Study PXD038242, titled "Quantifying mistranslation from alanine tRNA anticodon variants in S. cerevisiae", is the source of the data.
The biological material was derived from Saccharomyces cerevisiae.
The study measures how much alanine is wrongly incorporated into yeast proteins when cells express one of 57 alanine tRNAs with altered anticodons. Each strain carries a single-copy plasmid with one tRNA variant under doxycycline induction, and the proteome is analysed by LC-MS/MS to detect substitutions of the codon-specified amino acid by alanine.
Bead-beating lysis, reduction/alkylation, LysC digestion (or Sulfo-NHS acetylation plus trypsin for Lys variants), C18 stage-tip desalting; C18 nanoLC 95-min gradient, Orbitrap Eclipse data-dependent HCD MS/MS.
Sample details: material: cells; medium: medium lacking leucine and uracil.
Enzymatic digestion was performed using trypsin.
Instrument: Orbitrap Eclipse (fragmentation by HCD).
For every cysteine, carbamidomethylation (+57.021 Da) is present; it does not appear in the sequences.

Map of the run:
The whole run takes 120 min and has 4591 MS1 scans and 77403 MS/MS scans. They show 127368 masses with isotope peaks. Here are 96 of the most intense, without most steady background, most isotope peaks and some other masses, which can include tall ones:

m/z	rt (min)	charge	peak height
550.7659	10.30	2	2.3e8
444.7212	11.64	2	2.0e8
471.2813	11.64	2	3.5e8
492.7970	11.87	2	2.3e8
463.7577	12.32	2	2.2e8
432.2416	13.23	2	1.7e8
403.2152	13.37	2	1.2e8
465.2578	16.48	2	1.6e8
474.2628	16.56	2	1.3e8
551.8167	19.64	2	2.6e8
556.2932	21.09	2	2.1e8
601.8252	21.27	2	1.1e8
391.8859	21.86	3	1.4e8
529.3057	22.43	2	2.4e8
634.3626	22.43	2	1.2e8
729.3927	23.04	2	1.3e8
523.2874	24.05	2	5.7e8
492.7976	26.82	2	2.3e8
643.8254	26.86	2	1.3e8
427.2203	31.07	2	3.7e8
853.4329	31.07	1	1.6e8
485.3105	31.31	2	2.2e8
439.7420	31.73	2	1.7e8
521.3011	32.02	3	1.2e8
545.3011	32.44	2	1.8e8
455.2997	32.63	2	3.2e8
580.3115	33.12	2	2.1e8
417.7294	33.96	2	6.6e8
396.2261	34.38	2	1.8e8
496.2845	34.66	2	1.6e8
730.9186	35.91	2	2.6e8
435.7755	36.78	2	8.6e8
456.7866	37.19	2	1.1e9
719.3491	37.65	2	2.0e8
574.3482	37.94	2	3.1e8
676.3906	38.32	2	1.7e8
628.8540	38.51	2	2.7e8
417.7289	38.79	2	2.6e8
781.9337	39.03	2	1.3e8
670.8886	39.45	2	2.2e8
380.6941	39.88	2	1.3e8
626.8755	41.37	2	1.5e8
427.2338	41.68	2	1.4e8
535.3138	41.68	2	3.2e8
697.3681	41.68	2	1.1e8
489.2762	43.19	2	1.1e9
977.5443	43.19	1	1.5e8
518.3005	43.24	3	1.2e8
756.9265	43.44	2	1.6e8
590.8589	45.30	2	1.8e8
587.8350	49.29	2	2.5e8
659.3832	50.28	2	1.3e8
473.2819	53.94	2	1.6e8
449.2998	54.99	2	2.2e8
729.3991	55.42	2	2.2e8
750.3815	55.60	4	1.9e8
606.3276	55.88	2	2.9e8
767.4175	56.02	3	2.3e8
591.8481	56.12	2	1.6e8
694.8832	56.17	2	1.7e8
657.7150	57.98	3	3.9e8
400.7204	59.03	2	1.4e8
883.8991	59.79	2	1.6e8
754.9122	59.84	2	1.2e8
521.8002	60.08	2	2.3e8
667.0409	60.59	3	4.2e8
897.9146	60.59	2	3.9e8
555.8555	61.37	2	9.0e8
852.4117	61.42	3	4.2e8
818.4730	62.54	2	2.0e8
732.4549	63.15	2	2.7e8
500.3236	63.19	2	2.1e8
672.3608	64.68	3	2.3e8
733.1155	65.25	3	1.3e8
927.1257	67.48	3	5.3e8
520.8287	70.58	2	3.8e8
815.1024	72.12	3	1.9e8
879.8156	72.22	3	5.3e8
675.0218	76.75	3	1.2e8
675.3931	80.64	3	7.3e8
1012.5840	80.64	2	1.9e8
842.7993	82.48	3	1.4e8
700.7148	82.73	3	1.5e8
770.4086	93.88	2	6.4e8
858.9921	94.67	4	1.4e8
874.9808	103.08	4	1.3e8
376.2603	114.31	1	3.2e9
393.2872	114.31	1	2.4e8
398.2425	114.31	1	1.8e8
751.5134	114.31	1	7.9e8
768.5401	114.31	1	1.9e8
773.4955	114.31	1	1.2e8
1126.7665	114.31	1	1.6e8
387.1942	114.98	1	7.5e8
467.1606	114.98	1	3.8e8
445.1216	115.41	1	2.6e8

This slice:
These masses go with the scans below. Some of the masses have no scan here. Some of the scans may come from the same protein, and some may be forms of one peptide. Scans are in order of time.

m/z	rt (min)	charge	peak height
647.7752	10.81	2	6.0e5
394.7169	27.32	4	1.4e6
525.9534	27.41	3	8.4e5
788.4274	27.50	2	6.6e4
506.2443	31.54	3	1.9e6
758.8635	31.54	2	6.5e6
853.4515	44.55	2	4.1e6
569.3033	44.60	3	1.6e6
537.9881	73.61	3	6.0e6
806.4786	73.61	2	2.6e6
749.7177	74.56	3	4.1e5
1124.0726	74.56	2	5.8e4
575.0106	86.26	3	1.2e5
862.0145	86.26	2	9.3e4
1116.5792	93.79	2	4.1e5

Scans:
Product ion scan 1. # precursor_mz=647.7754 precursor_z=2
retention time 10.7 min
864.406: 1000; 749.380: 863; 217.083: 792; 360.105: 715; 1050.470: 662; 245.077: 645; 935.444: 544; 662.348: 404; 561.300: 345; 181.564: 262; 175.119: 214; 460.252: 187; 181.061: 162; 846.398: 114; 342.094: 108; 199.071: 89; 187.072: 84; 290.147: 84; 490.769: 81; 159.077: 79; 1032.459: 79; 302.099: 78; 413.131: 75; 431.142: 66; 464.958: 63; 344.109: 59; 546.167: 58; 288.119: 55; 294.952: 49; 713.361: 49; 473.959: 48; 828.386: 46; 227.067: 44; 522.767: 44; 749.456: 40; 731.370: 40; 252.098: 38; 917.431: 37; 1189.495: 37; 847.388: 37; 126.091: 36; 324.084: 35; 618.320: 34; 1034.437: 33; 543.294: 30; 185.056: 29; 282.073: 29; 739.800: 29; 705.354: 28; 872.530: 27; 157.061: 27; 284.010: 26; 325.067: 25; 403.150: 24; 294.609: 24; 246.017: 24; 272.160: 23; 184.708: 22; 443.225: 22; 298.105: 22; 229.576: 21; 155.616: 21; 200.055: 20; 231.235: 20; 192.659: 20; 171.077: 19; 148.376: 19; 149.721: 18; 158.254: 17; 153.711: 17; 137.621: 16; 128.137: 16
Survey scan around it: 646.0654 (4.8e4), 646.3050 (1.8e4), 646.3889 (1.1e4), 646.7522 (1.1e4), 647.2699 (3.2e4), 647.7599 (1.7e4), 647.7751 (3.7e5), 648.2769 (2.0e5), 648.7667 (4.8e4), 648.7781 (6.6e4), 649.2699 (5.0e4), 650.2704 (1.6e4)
Suggested sequence: DEDADSTTK[Acetyl]DR - 0.99
Source protein: Heat shock protein 104 (HSP104, P31539)
Peaks accounted for: 126.091 = K(ac)-NH3 immonium, 159.077 = internal-DA-CO, 175.119 = y1, 187.072 = internal-DA, 217.083 = a2, 227.067 = b2-H2O, 245.077 = b2, 272.160 = internal-TK[Acetyl], 290.147 = y2, 302.099 = internal-DAD, 342.094 = b3-H2O, 360.105 = b3, 403.150 = a4, 413.131 = b4-H2O, 431.142 = b4, 443.225 = y3-NH3, 460.252 = y3, 543.294 = y4-H2O, 546.167 = b5, 561.300 = y4, 662.348 = y5, 731.370 = y6-H2O, 749.380 = y6, 846.398 = y7-H2O, 847.388 = y7-NH3, 864.406 = y7, 917.431 = y8-H2O, 935.444 = y8, 1032.459 = y9-H2O, 1050.470 = y9

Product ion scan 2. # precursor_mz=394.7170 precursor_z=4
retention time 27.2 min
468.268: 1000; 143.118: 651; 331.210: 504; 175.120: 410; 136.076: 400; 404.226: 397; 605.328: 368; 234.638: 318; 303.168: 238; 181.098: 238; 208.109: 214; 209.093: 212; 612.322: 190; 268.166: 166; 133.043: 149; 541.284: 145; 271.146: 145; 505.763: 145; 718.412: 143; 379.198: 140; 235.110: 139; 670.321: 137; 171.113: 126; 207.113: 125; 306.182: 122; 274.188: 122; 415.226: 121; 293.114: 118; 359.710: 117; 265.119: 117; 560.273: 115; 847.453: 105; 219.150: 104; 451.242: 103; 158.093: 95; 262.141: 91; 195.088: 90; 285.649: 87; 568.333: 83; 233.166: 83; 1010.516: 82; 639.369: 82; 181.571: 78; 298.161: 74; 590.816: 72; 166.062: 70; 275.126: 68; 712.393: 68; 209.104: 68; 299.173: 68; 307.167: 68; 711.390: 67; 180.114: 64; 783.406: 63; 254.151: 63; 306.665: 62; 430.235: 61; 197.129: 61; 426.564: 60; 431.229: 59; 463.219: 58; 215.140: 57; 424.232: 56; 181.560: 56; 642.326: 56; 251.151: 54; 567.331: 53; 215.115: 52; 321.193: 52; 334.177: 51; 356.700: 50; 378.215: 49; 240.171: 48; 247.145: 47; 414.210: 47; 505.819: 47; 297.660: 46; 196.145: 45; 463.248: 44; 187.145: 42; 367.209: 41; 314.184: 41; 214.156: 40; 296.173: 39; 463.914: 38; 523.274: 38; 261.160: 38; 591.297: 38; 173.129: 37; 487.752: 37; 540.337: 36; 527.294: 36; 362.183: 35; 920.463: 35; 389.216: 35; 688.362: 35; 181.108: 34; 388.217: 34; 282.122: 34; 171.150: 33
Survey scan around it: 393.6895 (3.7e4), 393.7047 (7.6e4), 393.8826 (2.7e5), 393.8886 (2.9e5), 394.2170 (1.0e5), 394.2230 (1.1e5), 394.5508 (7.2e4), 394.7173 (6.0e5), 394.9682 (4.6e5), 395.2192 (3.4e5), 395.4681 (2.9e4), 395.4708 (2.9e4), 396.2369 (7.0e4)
Suggested sequence: GLQPK[Acetyl]YEIHHGVR - 0.99
Source protein: Heat shock protein 104 (HSP104, P31539)
Peaks accounted for: 136.076 = Y immonium, 143.118 = a2, 158.093 = y1-NH3, 171.113 = b2, 175.120 = y1, 195.088 = internal-HG, 234.638 = y4++, 240.171 = internal-PK[Acetyl]-CO, 251.151 = internal-IH, 265.119 = internal-YE-CO, 268.166 = internal-PK[Acetyl], 274.188 = y2, 275.126 = internal-HH, 293.114 = internal-YE, 299.173 = b3, 303.168 = y5++, 306.182 = internal-K[Acetyl]Y-CO, 314.184 = y3-NH3, 331.210 = y3, 334.177 = internal-K[Acetyl]Y, 359.710 = y6++, 378.215 = b4-H2O, 379.198 = b4-NH3, 415.226 = y7-H2O++, 424.232 = y7++, 426.564 = y10+++, 431.229 = internal-PK[Acetyl]Y, 451.242 = y4-NH3, 463.219 = internal-K[Acetyl]YE, 468.268 = y4, 505.763 = y8++, 560.273 = internal-PK[Acetyl]YE, 590.816 = y9++, 605.328 = y5, 711.390 = b6-H2O, 718.412 = y6, 847.453 = y7, 1010.516 = y8

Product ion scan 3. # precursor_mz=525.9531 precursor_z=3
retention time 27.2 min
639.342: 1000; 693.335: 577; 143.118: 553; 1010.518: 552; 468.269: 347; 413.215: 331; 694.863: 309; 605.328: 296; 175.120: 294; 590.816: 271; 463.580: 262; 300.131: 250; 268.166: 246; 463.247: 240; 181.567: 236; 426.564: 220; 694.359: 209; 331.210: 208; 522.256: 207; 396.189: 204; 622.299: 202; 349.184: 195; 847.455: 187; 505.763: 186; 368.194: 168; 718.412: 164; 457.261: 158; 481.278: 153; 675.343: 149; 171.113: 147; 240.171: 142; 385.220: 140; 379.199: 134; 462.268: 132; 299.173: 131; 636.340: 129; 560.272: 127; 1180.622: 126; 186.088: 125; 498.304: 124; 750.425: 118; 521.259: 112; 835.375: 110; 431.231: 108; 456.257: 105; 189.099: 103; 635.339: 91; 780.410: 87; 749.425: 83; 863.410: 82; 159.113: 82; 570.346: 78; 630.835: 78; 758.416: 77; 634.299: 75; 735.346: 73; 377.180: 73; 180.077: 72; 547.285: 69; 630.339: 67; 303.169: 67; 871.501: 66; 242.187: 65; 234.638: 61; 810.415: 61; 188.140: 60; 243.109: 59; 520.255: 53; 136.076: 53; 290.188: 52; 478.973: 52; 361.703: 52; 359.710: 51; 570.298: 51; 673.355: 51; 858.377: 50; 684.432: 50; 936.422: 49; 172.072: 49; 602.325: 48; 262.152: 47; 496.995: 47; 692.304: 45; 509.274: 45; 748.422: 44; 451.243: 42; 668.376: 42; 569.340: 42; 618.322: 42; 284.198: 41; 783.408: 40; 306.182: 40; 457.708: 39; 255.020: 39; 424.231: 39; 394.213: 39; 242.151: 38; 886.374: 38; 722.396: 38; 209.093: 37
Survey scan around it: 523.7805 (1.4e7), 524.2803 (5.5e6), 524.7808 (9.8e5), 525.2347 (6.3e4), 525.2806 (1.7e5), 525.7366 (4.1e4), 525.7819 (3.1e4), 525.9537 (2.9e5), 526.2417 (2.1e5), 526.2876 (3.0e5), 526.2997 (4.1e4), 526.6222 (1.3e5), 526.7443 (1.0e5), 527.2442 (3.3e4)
Same neutral mass as scan 2, in a different charge state and at about the same time. Recurring here: that scan's y6, y6++, y7, y7++, y8, y8++, y9++ and y10+++.
Suggested sequence: GLQPK[Acetyl]YEIHHGVR - 0.99
Source protein: Heat shock protein 104 (HSP104, P31539)
Peaks accounted for: 136.076 = Y immonium, 143.118 = a2, 171.113 = b2, 175.120 = y1, 234.638 = y4++, 240.171 = internal-PK[Acetyl]-CO, 242.151 = internal-LQ, 268.166 = internal-PK[Acetyl], 299.173 = b3, 303.169 = y5++, 331.210 = y3, 359.710 = y6++, 379.199 = b4-NH3, 424.231 = y7++, 426.564 = y10+++, 431.231 = internal-PK[Acetyl]Y, 451.243 = y4-NH3, 468.269 = y4, 505.763 = y8++, 560.272 = internal-PK[Acetyl]YE, 590.816 = y9++, 605.328 = y5, 630.339 = y10-H2O++, 630.835 = y10-NH3++, 639.342 = y10++, 673.355 = internal-PK[Acetyl]YEI, 694.863 = y11-NH3++, 718.412 = y6, 810.415 = internal-PK[Acetyl]YEIH, 847.455 = y7, 1010.518 = y8, 1180.622 = y9

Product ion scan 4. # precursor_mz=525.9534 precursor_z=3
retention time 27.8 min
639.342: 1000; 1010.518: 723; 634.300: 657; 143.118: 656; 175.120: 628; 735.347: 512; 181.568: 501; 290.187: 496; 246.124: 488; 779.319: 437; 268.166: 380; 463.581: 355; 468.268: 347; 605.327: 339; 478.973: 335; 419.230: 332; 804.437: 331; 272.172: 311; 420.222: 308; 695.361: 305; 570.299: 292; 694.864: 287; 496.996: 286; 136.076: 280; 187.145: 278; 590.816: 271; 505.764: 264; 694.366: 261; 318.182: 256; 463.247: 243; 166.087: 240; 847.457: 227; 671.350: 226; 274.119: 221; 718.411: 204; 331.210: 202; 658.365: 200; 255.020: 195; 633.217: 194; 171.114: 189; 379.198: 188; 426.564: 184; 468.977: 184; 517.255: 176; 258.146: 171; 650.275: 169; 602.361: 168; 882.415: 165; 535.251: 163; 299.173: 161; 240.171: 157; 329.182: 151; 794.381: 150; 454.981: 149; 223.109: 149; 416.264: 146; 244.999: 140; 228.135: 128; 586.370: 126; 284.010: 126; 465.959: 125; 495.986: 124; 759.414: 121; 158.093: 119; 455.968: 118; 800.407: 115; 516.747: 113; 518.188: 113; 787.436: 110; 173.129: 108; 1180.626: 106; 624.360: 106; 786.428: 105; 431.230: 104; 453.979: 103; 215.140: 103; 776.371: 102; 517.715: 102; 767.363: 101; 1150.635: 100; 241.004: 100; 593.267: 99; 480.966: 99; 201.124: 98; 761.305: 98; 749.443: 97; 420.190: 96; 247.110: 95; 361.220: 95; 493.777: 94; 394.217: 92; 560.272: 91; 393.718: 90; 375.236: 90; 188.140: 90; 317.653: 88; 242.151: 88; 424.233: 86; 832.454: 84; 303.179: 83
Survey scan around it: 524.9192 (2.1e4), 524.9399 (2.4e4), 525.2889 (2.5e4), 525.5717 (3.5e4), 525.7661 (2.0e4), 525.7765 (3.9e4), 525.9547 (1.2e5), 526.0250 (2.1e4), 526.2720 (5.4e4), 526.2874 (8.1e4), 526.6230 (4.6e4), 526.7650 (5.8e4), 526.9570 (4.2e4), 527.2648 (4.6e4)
Same neutral mass as scan 2, in a different charge state. Recurring here: that scan's y5, y6, y7, y7++, y8, y8++, y9++ and y10+++.
Suggested sequence: GLQPK[Acetyl]YEIHHGVR - 0.99
Source protein: Heat shock protein 104 (HSP104, P31539)
Peaks accounted for: 136.076 = Y immonium, 143.118 = a2, 158.093 = y1-NH3, 171.114 = b2, 175.120 = y1, 299.173 = b3, 331.210 = y3, 379.198 = b4-NH3, 424.233 = y7++, 426.564 = y10+++, 431.230 = internal-PK[Acetyl]Y, 468.268 = y4, 505.764 = y8++, 517.255 = internal-EIHH, 560.272 = internal-PK[Acetyl]YE, 590.816 = y9++, 605.327 = y5, 639.342 = y10++, 694.366 = y11-H2O++, 694.864 = y11-NH3++, 695.361 = y11-NH3++ isotope, 718.411 = y6, 847.457 = y7, 1010.518 = y8, 1180.626 = y9

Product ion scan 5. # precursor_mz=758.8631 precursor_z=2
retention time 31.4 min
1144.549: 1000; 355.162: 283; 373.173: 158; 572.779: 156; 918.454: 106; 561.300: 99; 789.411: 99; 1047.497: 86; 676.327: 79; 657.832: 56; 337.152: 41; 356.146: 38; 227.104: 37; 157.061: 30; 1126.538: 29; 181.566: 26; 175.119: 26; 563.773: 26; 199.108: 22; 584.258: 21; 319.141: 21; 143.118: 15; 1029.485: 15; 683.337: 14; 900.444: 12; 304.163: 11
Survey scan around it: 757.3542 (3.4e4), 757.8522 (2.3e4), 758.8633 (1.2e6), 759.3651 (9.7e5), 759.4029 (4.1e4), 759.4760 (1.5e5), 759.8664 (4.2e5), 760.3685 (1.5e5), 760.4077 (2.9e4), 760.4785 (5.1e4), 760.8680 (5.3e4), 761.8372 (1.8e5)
Suggested sequence: DSK[Acetyl]PEELDSK[Acetyl]ER - 0.90
Source protein: Heat shock protein 104 (HSP104, P31539)
Peaks accounted for: 143.118 = K(ac) immonium, 175.119 = y1, 199.108 = internal-PE-CO, 227.104 = internal-PE, 304.163 = y2, 355.162 = b3-H2O, 356.146 = b3-NH3, 373.173 = b3, 561.300 = y4, 563.773 = y9-H2O++, 572.779 = y9++, 584.258 = internal-PEELD, 657.832 = y10++, 676.327 = y5, 789.411 = y6, 900.444 = y7-H2O, 918.454 = y7, 1029.485 = y8-H2O, 1047.497 = y8, 1126.538 = y9-H2O, 1144.549 = y9

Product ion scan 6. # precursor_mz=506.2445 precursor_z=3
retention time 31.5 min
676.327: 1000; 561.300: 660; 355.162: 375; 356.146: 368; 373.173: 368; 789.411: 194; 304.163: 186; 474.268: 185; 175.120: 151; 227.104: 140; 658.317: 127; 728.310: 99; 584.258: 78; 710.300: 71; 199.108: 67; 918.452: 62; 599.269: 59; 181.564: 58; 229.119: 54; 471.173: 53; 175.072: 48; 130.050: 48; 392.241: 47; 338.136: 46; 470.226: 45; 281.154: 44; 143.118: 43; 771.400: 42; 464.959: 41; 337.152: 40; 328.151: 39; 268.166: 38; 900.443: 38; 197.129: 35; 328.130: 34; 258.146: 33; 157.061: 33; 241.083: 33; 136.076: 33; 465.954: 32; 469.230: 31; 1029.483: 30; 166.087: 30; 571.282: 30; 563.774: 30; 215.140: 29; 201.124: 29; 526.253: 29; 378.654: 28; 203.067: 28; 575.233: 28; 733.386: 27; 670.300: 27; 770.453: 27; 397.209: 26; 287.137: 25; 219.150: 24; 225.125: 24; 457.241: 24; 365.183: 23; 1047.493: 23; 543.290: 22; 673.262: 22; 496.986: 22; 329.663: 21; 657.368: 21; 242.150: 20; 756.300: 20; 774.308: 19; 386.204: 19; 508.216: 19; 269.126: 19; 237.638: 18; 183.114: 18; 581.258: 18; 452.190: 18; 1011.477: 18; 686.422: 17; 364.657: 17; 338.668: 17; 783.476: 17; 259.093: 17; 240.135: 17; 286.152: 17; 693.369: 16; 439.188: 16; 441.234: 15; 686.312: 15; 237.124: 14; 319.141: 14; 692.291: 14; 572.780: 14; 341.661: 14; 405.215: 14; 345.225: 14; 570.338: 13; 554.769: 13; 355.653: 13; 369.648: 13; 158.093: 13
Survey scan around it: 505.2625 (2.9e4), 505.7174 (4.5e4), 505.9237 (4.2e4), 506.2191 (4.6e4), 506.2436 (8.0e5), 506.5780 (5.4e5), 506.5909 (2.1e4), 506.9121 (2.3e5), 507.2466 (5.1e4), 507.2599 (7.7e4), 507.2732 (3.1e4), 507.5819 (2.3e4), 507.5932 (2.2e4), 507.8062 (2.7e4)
The same neutral mass as scan 5, in a different charge state and at about the same time. Recurring here: scan 5's y1, y2, y4, y5, y6, y7, y8 and y9++.
Suggested sequence: DSK[Acetyl]PEELDSK[Acetyl]ER - 0.90
Source protein: Heat shock protein 104 (HSP104, P31539)
Peaks accounted for: 143.118 = K(ac) immonium, 158.093 = y1-NH3, 175.072 = a2, 175.120 = y1, 201.124 = internal-LD-CO, 203.067 = b2, 227.104 = b4-NH3++, 229.119 = internal-LD, 237.638 = y3++, 240.135 = internal-SK[Acetyl]-H2O, 241.083 = internal-EE-H2O, 258.146 = internal-SK[Acetyl], 259.093 = internal-EE, 268.166 = internal-K[Acetyl]P, 281.154 = y4++, 286.152 = y2-H2O, 287.137 = y2-NH3, 304.163 = y2, 329.663 = y5-H2O++, 338.668 = y5++, 355.162 = b3-H2O, 355.653 = b6-H2O++, 356.146 = b3-NH3, 364.657 = b6++, 373.173 = b3, 386.204 = y6-H2O++, 397.209 = internal-K[Acetyl]PE, 457.241 = y3-NH3, 469.230 = internal-PEEL, 470.226 = b4, 474.268 = y3, 526.253 = internal-K[Acetyl]PEE, 543.290 = y4-H2O, 561.300 = y4, 563.774 = y9-H2O++, 572.780 = y9++, 581.258 = b5-H2O, 584.258 = internal-PEELD, 599.269 = b5, 658.317 = y5-H2O, 676.327 = y5, 710.300 = b6-H2O, 728.310 = b6, 771.400 = y6-H2O, 789.411 = y6, 900.443 = y7-H2O, 918.452 = y7, 1029.483 = y8-H2O, 1047.493 = y8

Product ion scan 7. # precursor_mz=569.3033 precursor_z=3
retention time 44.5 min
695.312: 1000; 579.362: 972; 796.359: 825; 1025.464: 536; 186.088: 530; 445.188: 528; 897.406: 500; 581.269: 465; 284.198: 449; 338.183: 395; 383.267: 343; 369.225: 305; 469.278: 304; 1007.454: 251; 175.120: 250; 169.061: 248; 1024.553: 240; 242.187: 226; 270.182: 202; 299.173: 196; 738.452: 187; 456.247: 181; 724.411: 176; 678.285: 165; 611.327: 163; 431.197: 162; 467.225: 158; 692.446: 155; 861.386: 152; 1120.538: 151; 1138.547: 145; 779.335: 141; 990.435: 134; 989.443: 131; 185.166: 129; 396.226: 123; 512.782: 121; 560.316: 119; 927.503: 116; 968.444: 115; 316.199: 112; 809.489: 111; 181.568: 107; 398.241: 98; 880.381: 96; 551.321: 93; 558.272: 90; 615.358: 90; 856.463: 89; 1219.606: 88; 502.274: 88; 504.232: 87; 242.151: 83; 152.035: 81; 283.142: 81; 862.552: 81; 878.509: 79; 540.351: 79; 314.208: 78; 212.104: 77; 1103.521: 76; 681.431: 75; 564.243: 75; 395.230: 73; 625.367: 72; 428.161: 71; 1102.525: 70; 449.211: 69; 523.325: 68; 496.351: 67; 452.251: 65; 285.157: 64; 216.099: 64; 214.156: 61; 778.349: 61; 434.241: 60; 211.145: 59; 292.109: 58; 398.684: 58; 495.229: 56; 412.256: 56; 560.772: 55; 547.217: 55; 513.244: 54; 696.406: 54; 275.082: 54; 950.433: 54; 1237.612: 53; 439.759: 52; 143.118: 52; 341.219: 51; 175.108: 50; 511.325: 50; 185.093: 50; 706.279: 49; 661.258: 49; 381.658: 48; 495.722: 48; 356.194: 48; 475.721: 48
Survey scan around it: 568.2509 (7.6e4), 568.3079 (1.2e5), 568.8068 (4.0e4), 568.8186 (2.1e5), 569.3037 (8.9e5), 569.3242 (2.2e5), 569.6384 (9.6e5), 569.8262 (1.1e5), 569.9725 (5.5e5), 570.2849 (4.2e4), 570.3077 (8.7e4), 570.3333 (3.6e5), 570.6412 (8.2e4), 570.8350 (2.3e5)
Suggested sequence: GQLK[Acetyl]VIGATTNNEYR - 0.99
Source protein: Heat shock protein 104 (HSP104, P31539)
Peaks accounted for: 143.118 = K(ac) immonium, 169.061 = b2-NH3, 175.120 = y1, 186.088 = b2, 214.156 = internal-QL-CO, 216.099 = internal-TN, 242.151 = internal-QL, 242.187 = internal-K[Acetyl]V-CO, 270.182 = internal-K[Acetyl]V, 284.198 = internal-LK[Acetyl], 299.173 = b3, 338.183 = y2, 341.219 = b6++, 383.267 = internal-LK[Acetyl]V, 398.684 = y6++, 412.256 = internal-QLK[Acetyl], 449.211 = y7++, 452.251 = b4-NH3, 467.225 = y3, 469.278 = b4, 475.721 = y8-H2O++, 496.351 = internal-LK[Acetyl]VI, 504.232 = y9-H2O++, 511.325 = internal-QLK[Acetyl]V, 551.321 = b5-NH3, 560.772 = y10-H2O++, 564.243 = y4-NH3, 581.269 = y4, 678.285 = y5-NH3, 681.431 = b6, 695.312 = y5, 738.452 = b7, 778.349 = y6-H2O, 779.335 = y6-NH3, 796.359 = y6, 809.489 = b8, 880.381 = y7-NH3, 897.406 = y7, 950.433 = y8-H2O, 968.444 = y8, 1007.454 = y9-H2O, 1025.464 = y9, 1120.538 = y10-H2O, 1138.547 = y10, 1219.606 = y11-H2O, 1237.612 = y11

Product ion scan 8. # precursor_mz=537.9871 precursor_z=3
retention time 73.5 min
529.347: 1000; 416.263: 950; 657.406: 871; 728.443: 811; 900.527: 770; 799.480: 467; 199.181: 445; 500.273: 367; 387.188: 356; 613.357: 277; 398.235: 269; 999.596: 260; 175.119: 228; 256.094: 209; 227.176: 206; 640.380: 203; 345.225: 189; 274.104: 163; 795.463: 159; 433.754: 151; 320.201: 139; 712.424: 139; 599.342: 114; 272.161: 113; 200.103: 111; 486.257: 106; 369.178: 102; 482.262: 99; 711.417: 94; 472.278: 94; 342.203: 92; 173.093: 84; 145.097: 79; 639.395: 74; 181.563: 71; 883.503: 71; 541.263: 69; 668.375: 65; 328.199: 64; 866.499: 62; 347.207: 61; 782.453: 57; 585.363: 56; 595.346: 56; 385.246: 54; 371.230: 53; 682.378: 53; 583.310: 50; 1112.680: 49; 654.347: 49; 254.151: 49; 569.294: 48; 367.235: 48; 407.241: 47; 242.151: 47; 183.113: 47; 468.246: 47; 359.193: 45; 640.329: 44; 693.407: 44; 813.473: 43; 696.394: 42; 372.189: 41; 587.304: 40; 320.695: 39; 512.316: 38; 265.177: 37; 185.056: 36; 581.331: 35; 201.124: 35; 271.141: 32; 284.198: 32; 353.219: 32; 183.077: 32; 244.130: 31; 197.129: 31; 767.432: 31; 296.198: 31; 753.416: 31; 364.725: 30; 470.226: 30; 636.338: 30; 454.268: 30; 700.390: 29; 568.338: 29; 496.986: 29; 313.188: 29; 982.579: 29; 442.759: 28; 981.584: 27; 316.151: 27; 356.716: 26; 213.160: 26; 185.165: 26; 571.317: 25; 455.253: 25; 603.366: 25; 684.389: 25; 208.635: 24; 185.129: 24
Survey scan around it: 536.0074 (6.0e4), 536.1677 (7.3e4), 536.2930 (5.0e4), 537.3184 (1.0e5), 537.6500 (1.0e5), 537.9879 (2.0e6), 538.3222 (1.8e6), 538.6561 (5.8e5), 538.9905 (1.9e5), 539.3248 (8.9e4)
Suggested sequence: ILDSALVTAAQLAK[Acetyl]R - 0.99
Source protein: Heat shock protein 104 (HSP104, P31539)
Peaks accounted for: 145.097 = internal-TA-CO, 173.093 = internal-TA, 175.119 = y1, 183.113 = internal-VT-H2O, 185.129 = internal-AL, 185.165 = internal-LV-CO, 199.181 = a2, 200.103 = internal-AQ, 201.124 = internal-VT, 208.635 = y3++, 213.160 = internal-LV, 227.176 = b2, 242.151 = internal-QL, 244.130 = internal-TAA, 254.151 = internal-SAL-H2O, 256.094 = internal-DSA-H2O, 265.177 = y4++, 271.141 = internal-AAQ, 272.161 = internal-SAL, 274.104 = internal-DSA, 284.198 = internal-ALV, 313.188 = internal-AQL, 316.151 = internal-LDS, 320.695 = y5-NH3++, 328.199 = y2-NH3, 342.203 = b3, 345.225 = y2, 364.725 = y6++, 371.230 = internal-SALV, 372.189 = internal-TAAQ, 385.246 = internal-ALVT, 387.188 = internal-LDSA, 416.263 = y3, 472.278 = a5, 482.262 = b5-H2O, 500.273 = b5, 512.316 = y4-NH3, 529.347 = y4, 585.363 = a6, 595.346 = b6-H2O, 613.357 = b6, 640.380 = y5-NH3, 657.406 = y5, 684.389 = y13-H2O++, 711.417 = y6-NH3, 712.424 = b7, 728.443 = y6, 782.453 = y7-NH3, 795.463 = b8-H2O, 799.480 = y7, 813.473 = b8, 866.499 = b9-H2O, 883.503 = y8-NH3, 900.527 = y8, 981.584 = y9-H2O, 982.579 = y9-NH3, 999.596 = y9, 1112.680 = y10

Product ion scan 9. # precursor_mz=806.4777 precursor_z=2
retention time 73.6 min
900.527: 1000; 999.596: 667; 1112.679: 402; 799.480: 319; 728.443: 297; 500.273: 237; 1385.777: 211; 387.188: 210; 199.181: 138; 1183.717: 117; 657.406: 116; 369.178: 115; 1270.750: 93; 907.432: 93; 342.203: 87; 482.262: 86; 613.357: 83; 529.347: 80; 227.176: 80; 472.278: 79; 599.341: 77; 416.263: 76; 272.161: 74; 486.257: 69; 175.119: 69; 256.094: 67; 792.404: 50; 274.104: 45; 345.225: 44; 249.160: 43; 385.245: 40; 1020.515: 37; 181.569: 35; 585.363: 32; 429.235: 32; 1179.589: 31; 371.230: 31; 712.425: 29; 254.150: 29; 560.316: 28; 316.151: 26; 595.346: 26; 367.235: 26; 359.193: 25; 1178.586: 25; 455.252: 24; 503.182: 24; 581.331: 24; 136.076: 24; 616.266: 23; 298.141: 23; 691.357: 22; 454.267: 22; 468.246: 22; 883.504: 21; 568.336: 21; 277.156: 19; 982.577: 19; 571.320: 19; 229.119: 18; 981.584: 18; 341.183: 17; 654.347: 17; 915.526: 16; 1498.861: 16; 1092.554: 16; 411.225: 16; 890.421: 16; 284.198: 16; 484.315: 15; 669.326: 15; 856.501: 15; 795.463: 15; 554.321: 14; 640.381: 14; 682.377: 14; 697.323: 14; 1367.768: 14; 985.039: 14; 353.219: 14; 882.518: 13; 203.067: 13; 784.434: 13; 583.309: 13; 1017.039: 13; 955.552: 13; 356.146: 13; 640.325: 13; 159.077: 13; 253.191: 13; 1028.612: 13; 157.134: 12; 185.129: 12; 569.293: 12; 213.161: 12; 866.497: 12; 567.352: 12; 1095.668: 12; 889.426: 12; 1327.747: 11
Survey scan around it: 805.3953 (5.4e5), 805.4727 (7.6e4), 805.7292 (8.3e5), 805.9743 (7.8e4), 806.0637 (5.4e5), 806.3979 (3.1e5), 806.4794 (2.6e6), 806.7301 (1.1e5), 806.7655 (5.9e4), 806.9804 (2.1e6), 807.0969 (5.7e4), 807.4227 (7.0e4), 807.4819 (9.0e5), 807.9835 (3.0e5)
The same neutral mass as scan 8, in a different charge state and at about the same time. Shared peaks include that scan's y3, y4, y5, y6, y7, y8, y9 and y10.
Suggested sequence: ILDSALVTAAQLAK[Acetyl]R - 0.99
Source protein: Heat shock protein 104 (HSP104, P31539)
Peaks accounted for: 157.134 = internal-AL-CO, 159.077 = internal-SA, 175.119 = y1, 185.129 = internal-AL, 199.181 = a2, 203.067 = internal-DS, 213.161 = internal-LV, 227.176 = b2, 229.119 = internal-LD, 254.150 = internal-SAL-H2O, 256.094 = internal-DSA-H2O, 272.161 = internal-SAL, 274.104 = internal-DSA, 284.198 = internal-ALV, 298.141 = internal-LDS-H2O, 316.151 = internal-LDS, 342.203 = b3, 345.225 = y2, 371.230 = internal-SALV, 385.245 = internal-ALVT, 387.188 = internal-LDSA, 411.225 = b4-H2O, 416.263 = y3, 429.235 = b4, 472.278 = a5, 482.262 = b5-H2O, 500.273 = b5, 529.347 = y4, 585.363 = a6, 595.346 = b6-H2O, 613.357 = b6, 640.381 = y5-NH3, 657.406 = y5, 712.425 = b7, 728.443 = y6, 795.463 = b8-H2O, 799.480 = y7, 866.497 = b9-H2O, 882.518 = y8-H2O, 883.504 = y8-NH3, 900.527 = y8, 955.552 = b10, 981.584 = y9-H2O, 982.577 = y9-NH3, 999.596 = y9, 1112.679 = y10, 1183.717 = y11, 1270.750 = y12, 1367.768 = y13-H2O, 1385.777 = y13, 1498.861 = y14

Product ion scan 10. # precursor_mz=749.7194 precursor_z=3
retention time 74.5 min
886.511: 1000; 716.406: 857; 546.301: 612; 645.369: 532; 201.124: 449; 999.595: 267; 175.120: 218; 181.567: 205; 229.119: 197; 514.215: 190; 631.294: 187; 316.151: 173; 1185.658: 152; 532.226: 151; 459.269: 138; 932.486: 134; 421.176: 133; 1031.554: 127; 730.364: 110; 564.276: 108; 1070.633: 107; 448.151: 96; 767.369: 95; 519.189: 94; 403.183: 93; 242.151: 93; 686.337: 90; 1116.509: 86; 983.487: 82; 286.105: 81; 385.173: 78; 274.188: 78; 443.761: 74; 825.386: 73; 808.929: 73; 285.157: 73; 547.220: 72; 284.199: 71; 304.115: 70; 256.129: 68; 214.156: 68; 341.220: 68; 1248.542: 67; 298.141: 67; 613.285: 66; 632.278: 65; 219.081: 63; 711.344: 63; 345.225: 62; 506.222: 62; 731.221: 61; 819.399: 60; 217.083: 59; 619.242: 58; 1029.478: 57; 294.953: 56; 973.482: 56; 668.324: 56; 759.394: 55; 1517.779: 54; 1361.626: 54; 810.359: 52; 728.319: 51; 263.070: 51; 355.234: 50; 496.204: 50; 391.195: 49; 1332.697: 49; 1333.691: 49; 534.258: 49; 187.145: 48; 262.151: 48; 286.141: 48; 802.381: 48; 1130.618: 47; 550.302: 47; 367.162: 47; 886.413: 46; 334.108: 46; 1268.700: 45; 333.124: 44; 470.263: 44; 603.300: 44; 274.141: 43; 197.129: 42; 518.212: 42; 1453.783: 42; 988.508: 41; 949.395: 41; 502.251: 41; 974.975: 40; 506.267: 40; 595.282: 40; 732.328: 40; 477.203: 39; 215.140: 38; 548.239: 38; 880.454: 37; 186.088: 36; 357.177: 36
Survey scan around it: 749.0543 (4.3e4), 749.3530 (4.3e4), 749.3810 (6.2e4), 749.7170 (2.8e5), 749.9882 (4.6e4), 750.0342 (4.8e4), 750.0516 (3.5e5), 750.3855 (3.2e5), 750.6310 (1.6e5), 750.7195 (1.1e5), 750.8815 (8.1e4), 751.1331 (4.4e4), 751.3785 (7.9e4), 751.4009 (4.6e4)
Suggested sequence: DLSSEVVGQM[Oxidation]DAIK[Acetyl]AVSNAVR - 0.99
Source protein: Heat shock protein 104 (HSP104, P31539)
Peaks accounted for: 175.120 = y1, 186.088 = internal-GQ, 201.124 = a2, 214.156 = internal-K[Acetyl]A-CO, 217.083 = internal-SE, 229.119 = b2, 242.151 = internal-K[Acetyl]A, 263.070 = internal-M[Oxidation]D, 274.188 = y2, 284.199 = internal-IK[Acetyl], 285.157 = internal-VGQ, 286.105 = internal-SSE-H2O, 298.141 = b3-H2O, 304.115 = internal-SSE, 316.151 = b3, 333.124 = internal-GQM[Oxidation], 334.108 = internal-M[Oxidation]DA, 341.220 = internal-K[Acetyl]AV, 345.225 = y3, 355.234 = internal-AIK[Acetyl], 385.173 = b4-H2O, 403.183 = b4, 443.761 = y8++, 448.151 = internal-GQM[Oxidation]D, 459.269 = y4, 470.263 = internal-DAIK[Acetyl], 514.215 = b5-H2O, 532.226 = b5, 546.301 = y5, 603.300 = a6, 613.285 = b6-H2O, 631.294 = b6, 645.369 = y6, 716.406 = y7, 730.364 = b7, 759.394 = y14++, 808.929 = y15++, 886.511 = y8, 999.595 = y9, 1070.633 = y10, 1185.658 = y11, 1248.542 = b12, 1268.700 = y12-CH4SO, 1332.697 = y12, 1333.691 = y12 isotope, 1361.626 = b13, 1453.783 = y14-CH4SO, 1517.779 = y14

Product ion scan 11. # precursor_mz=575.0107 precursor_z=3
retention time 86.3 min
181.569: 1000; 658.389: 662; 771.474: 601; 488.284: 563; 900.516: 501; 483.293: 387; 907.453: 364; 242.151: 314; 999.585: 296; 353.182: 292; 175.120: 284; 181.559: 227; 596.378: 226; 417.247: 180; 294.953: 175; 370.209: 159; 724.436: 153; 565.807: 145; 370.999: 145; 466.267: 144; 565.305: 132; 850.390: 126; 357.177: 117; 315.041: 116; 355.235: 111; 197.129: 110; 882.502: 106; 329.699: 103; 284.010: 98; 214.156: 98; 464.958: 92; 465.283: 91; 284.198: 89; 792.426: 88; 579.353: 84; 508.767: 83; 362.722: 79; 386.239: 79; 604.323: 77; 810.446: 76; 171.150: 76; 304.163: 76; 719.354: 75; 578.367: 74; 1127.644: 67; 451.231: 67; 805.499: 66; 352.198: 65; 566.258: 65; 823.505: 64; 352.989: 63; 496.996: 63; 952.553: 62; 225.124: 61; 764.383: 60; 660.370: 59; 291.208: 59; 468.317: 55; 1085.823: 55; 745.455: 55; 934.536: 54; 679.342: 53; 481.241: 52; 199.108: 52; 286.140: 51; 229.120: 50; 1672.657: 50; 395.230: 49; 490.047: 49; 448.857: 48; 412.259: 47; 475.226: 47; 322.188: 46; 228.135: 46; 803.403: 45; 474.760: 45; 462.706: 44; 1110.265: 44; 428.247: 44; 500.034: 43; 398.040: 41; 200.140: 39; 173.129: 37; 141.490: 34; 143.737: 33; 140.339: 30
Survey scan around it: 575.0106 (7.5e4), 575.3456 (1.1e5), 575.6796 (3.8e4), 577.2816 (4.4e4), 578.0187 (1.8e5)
Suggested sequence: QLQLIQVEIK[Acetyl]ALER - 0.99
Source protein: Heat shock protein 104 (HSP104, P31539)
Peaks accounted for: 175.120 = y1, 200.140 = internal-QV-CO, 214.156 = a2, 225.124 = b2-NH3, 228.135 = internal-QV, 229.120 = internal-VE, 242.151 = b2, 284.198 = internal-IK[Acetyl], 304.163 = y2, 329.699 = y5++, 352.198 = b3-H2O, 353.182 = b3-NH3, 355.235 = internal-LQL, 357.177 = internal-QVE, 370.209 = b3, 386.239 = y6++, 417.247 = y3, 465.283 = b4-H2O, 466.267 = b4-NH3, 468.317 = internal-LQLI, 483.293 = b4, 488.284 = y4, 578.367 = b5-H2O, 579.353 = b5-NH3, 596.378 = b5, 658.389 = y5, 724.436 = b6, 771.474 = y6, 805.499 = b7-H2O, 823.505 = b7, 882.502 = y7-H2O, 900.516 = y7, 934.536 = b8-H2O, 952.553 = b8, 999.585 = y8, 1127.644 = y9

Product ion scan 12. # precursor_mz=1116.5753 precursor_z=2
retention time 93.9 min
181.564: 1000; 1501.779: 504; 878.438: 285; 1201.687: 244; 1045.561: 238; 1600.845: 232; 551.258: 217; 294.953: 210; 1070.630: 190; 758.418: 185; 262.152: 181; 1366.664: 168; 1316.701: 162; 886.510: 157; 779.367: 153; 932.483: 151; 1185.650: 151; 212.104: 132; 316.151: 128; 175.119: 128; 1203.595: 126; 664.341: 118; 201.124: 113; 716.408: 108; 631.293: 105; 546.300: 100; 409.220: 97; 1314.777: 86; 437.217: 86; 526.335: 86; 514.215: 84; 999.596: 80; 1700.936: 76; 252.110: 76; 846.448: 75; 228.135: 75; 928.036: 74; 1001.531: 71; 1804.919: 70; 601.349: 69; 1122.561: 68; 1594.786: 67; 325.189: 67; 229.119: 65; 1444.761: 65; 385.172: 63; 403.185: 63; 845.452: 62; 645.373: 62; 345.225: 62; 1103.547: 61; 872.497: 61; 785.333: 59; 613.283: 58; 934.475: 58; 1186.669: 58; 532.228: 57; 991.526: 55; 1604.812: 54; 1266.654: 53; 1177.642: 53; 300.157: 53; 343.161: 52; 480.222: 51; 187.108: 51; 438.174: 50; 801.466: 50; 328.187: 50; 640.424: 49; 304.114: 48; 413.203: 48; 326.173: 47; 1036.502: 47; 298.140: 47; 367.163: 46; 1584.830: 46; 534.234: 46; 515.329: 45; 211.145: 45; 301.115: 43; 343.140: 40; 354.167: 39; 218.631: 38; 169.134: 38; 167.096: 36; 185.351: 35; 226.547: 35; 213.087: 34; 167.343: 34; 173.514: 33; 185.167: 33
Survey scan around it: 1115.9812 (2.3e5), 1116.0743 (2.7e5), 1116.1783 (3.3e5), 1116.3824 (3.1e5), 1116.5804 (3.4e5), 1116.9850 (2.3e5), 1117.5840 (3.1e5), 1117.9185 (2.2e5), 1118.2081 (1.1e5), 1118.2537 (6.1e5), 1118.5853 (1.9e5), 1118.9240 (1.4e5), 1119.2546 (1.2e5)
Suggested sequence: DLSSEVVGQMDAIK[Acetyl]AVSNAVR selected as M+1 - 0.99
Source protein: Heat shock protein 104 (HSP104, P31539)
Peaks accounted for: 175.119 = y1, 201.124 = a2, 229.119 = b2, 298.140 = b3-H2O, 300.157 = internal-DAI, 304.114 = internal-SSE, 316.151 = b3, 328.187 = internal-EVV, 345.225 = y3, 385.172 = b4-H2O, 403.185 = b4, 514.215 = b5-H2O, 532.228 = b5, 546.300 = y5, 613.283 = b6-H2O, 631.293 = b6, 645.373 = y6, 716.408 = y7, 878.438 = b17-NH3++, 886.510 = y8, 999.596 = y9, 1070.630 = y10, 1185.650 = y11, 1316.701 = y12, 1444.761 = y13, 1501.779 = y14, 1600.845 = y15

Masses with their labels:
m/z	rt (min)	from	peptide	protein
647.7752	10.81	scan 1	DEDADSTTK[Acetyl]DR	HSP104
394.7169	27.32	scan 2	GLQPK[Acetyl]YEIHHGVR	HSP104
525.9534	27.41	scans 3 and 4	GLQPK[Acetyl]YEIHHGVR	HSP104
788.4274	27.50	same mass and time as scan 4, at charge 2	GLQPK[Acetyl]YEIHHGVR	HSP104
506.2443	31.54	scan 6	DSK[Acetyl]PEELDSK[Acetyl]ER	HSP104
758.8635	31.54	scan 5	DSK[Acetyl]PEELDSK[Acetyl]ER	HSP104
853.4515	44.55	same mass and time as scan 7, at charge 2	GQLK[Acetyl]VIGATTNNEYR	HSP104
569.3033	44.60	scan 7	GQLK[Acetyl]VIGATTNNEYR	HSP104
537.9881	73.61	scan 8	ILDSALVTAAQLAK[Acetyl]R	HSP104
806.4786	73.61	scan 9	ILDSALVTAAQLAK[Acetyl]R	HSP104
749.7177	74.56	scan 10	DLSSEVVGQM[Oxidation]DAIK[Acetyl]AVSNAVR	HSP104
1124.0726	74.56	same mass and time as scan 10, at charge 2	DLSSEVVGQM[Oxidation]DAIK[Acetyl]AVSNAVR	HSP104
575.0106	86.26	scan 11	QLQLIQVEIK[Acetyl]ALER	HSP104
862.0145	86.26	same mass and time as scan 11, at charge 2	QLQLIQVEIK[Acetyl]ALER	HSP104
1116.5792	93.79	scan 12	DLSSEVVGQMDAIK[Acetyl]AVSNAVR selected as M+1	HSP104

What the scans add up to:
- Scans 1, 2, 3, 4, 5, 6, 7, 8, 9, 10, 11 and 12: 7 peptides of Heat shock protein 104 (HSP104, P31539). These scans cover residues 308-322, 354-381, 408-444 and 575-595 of its 908 residues.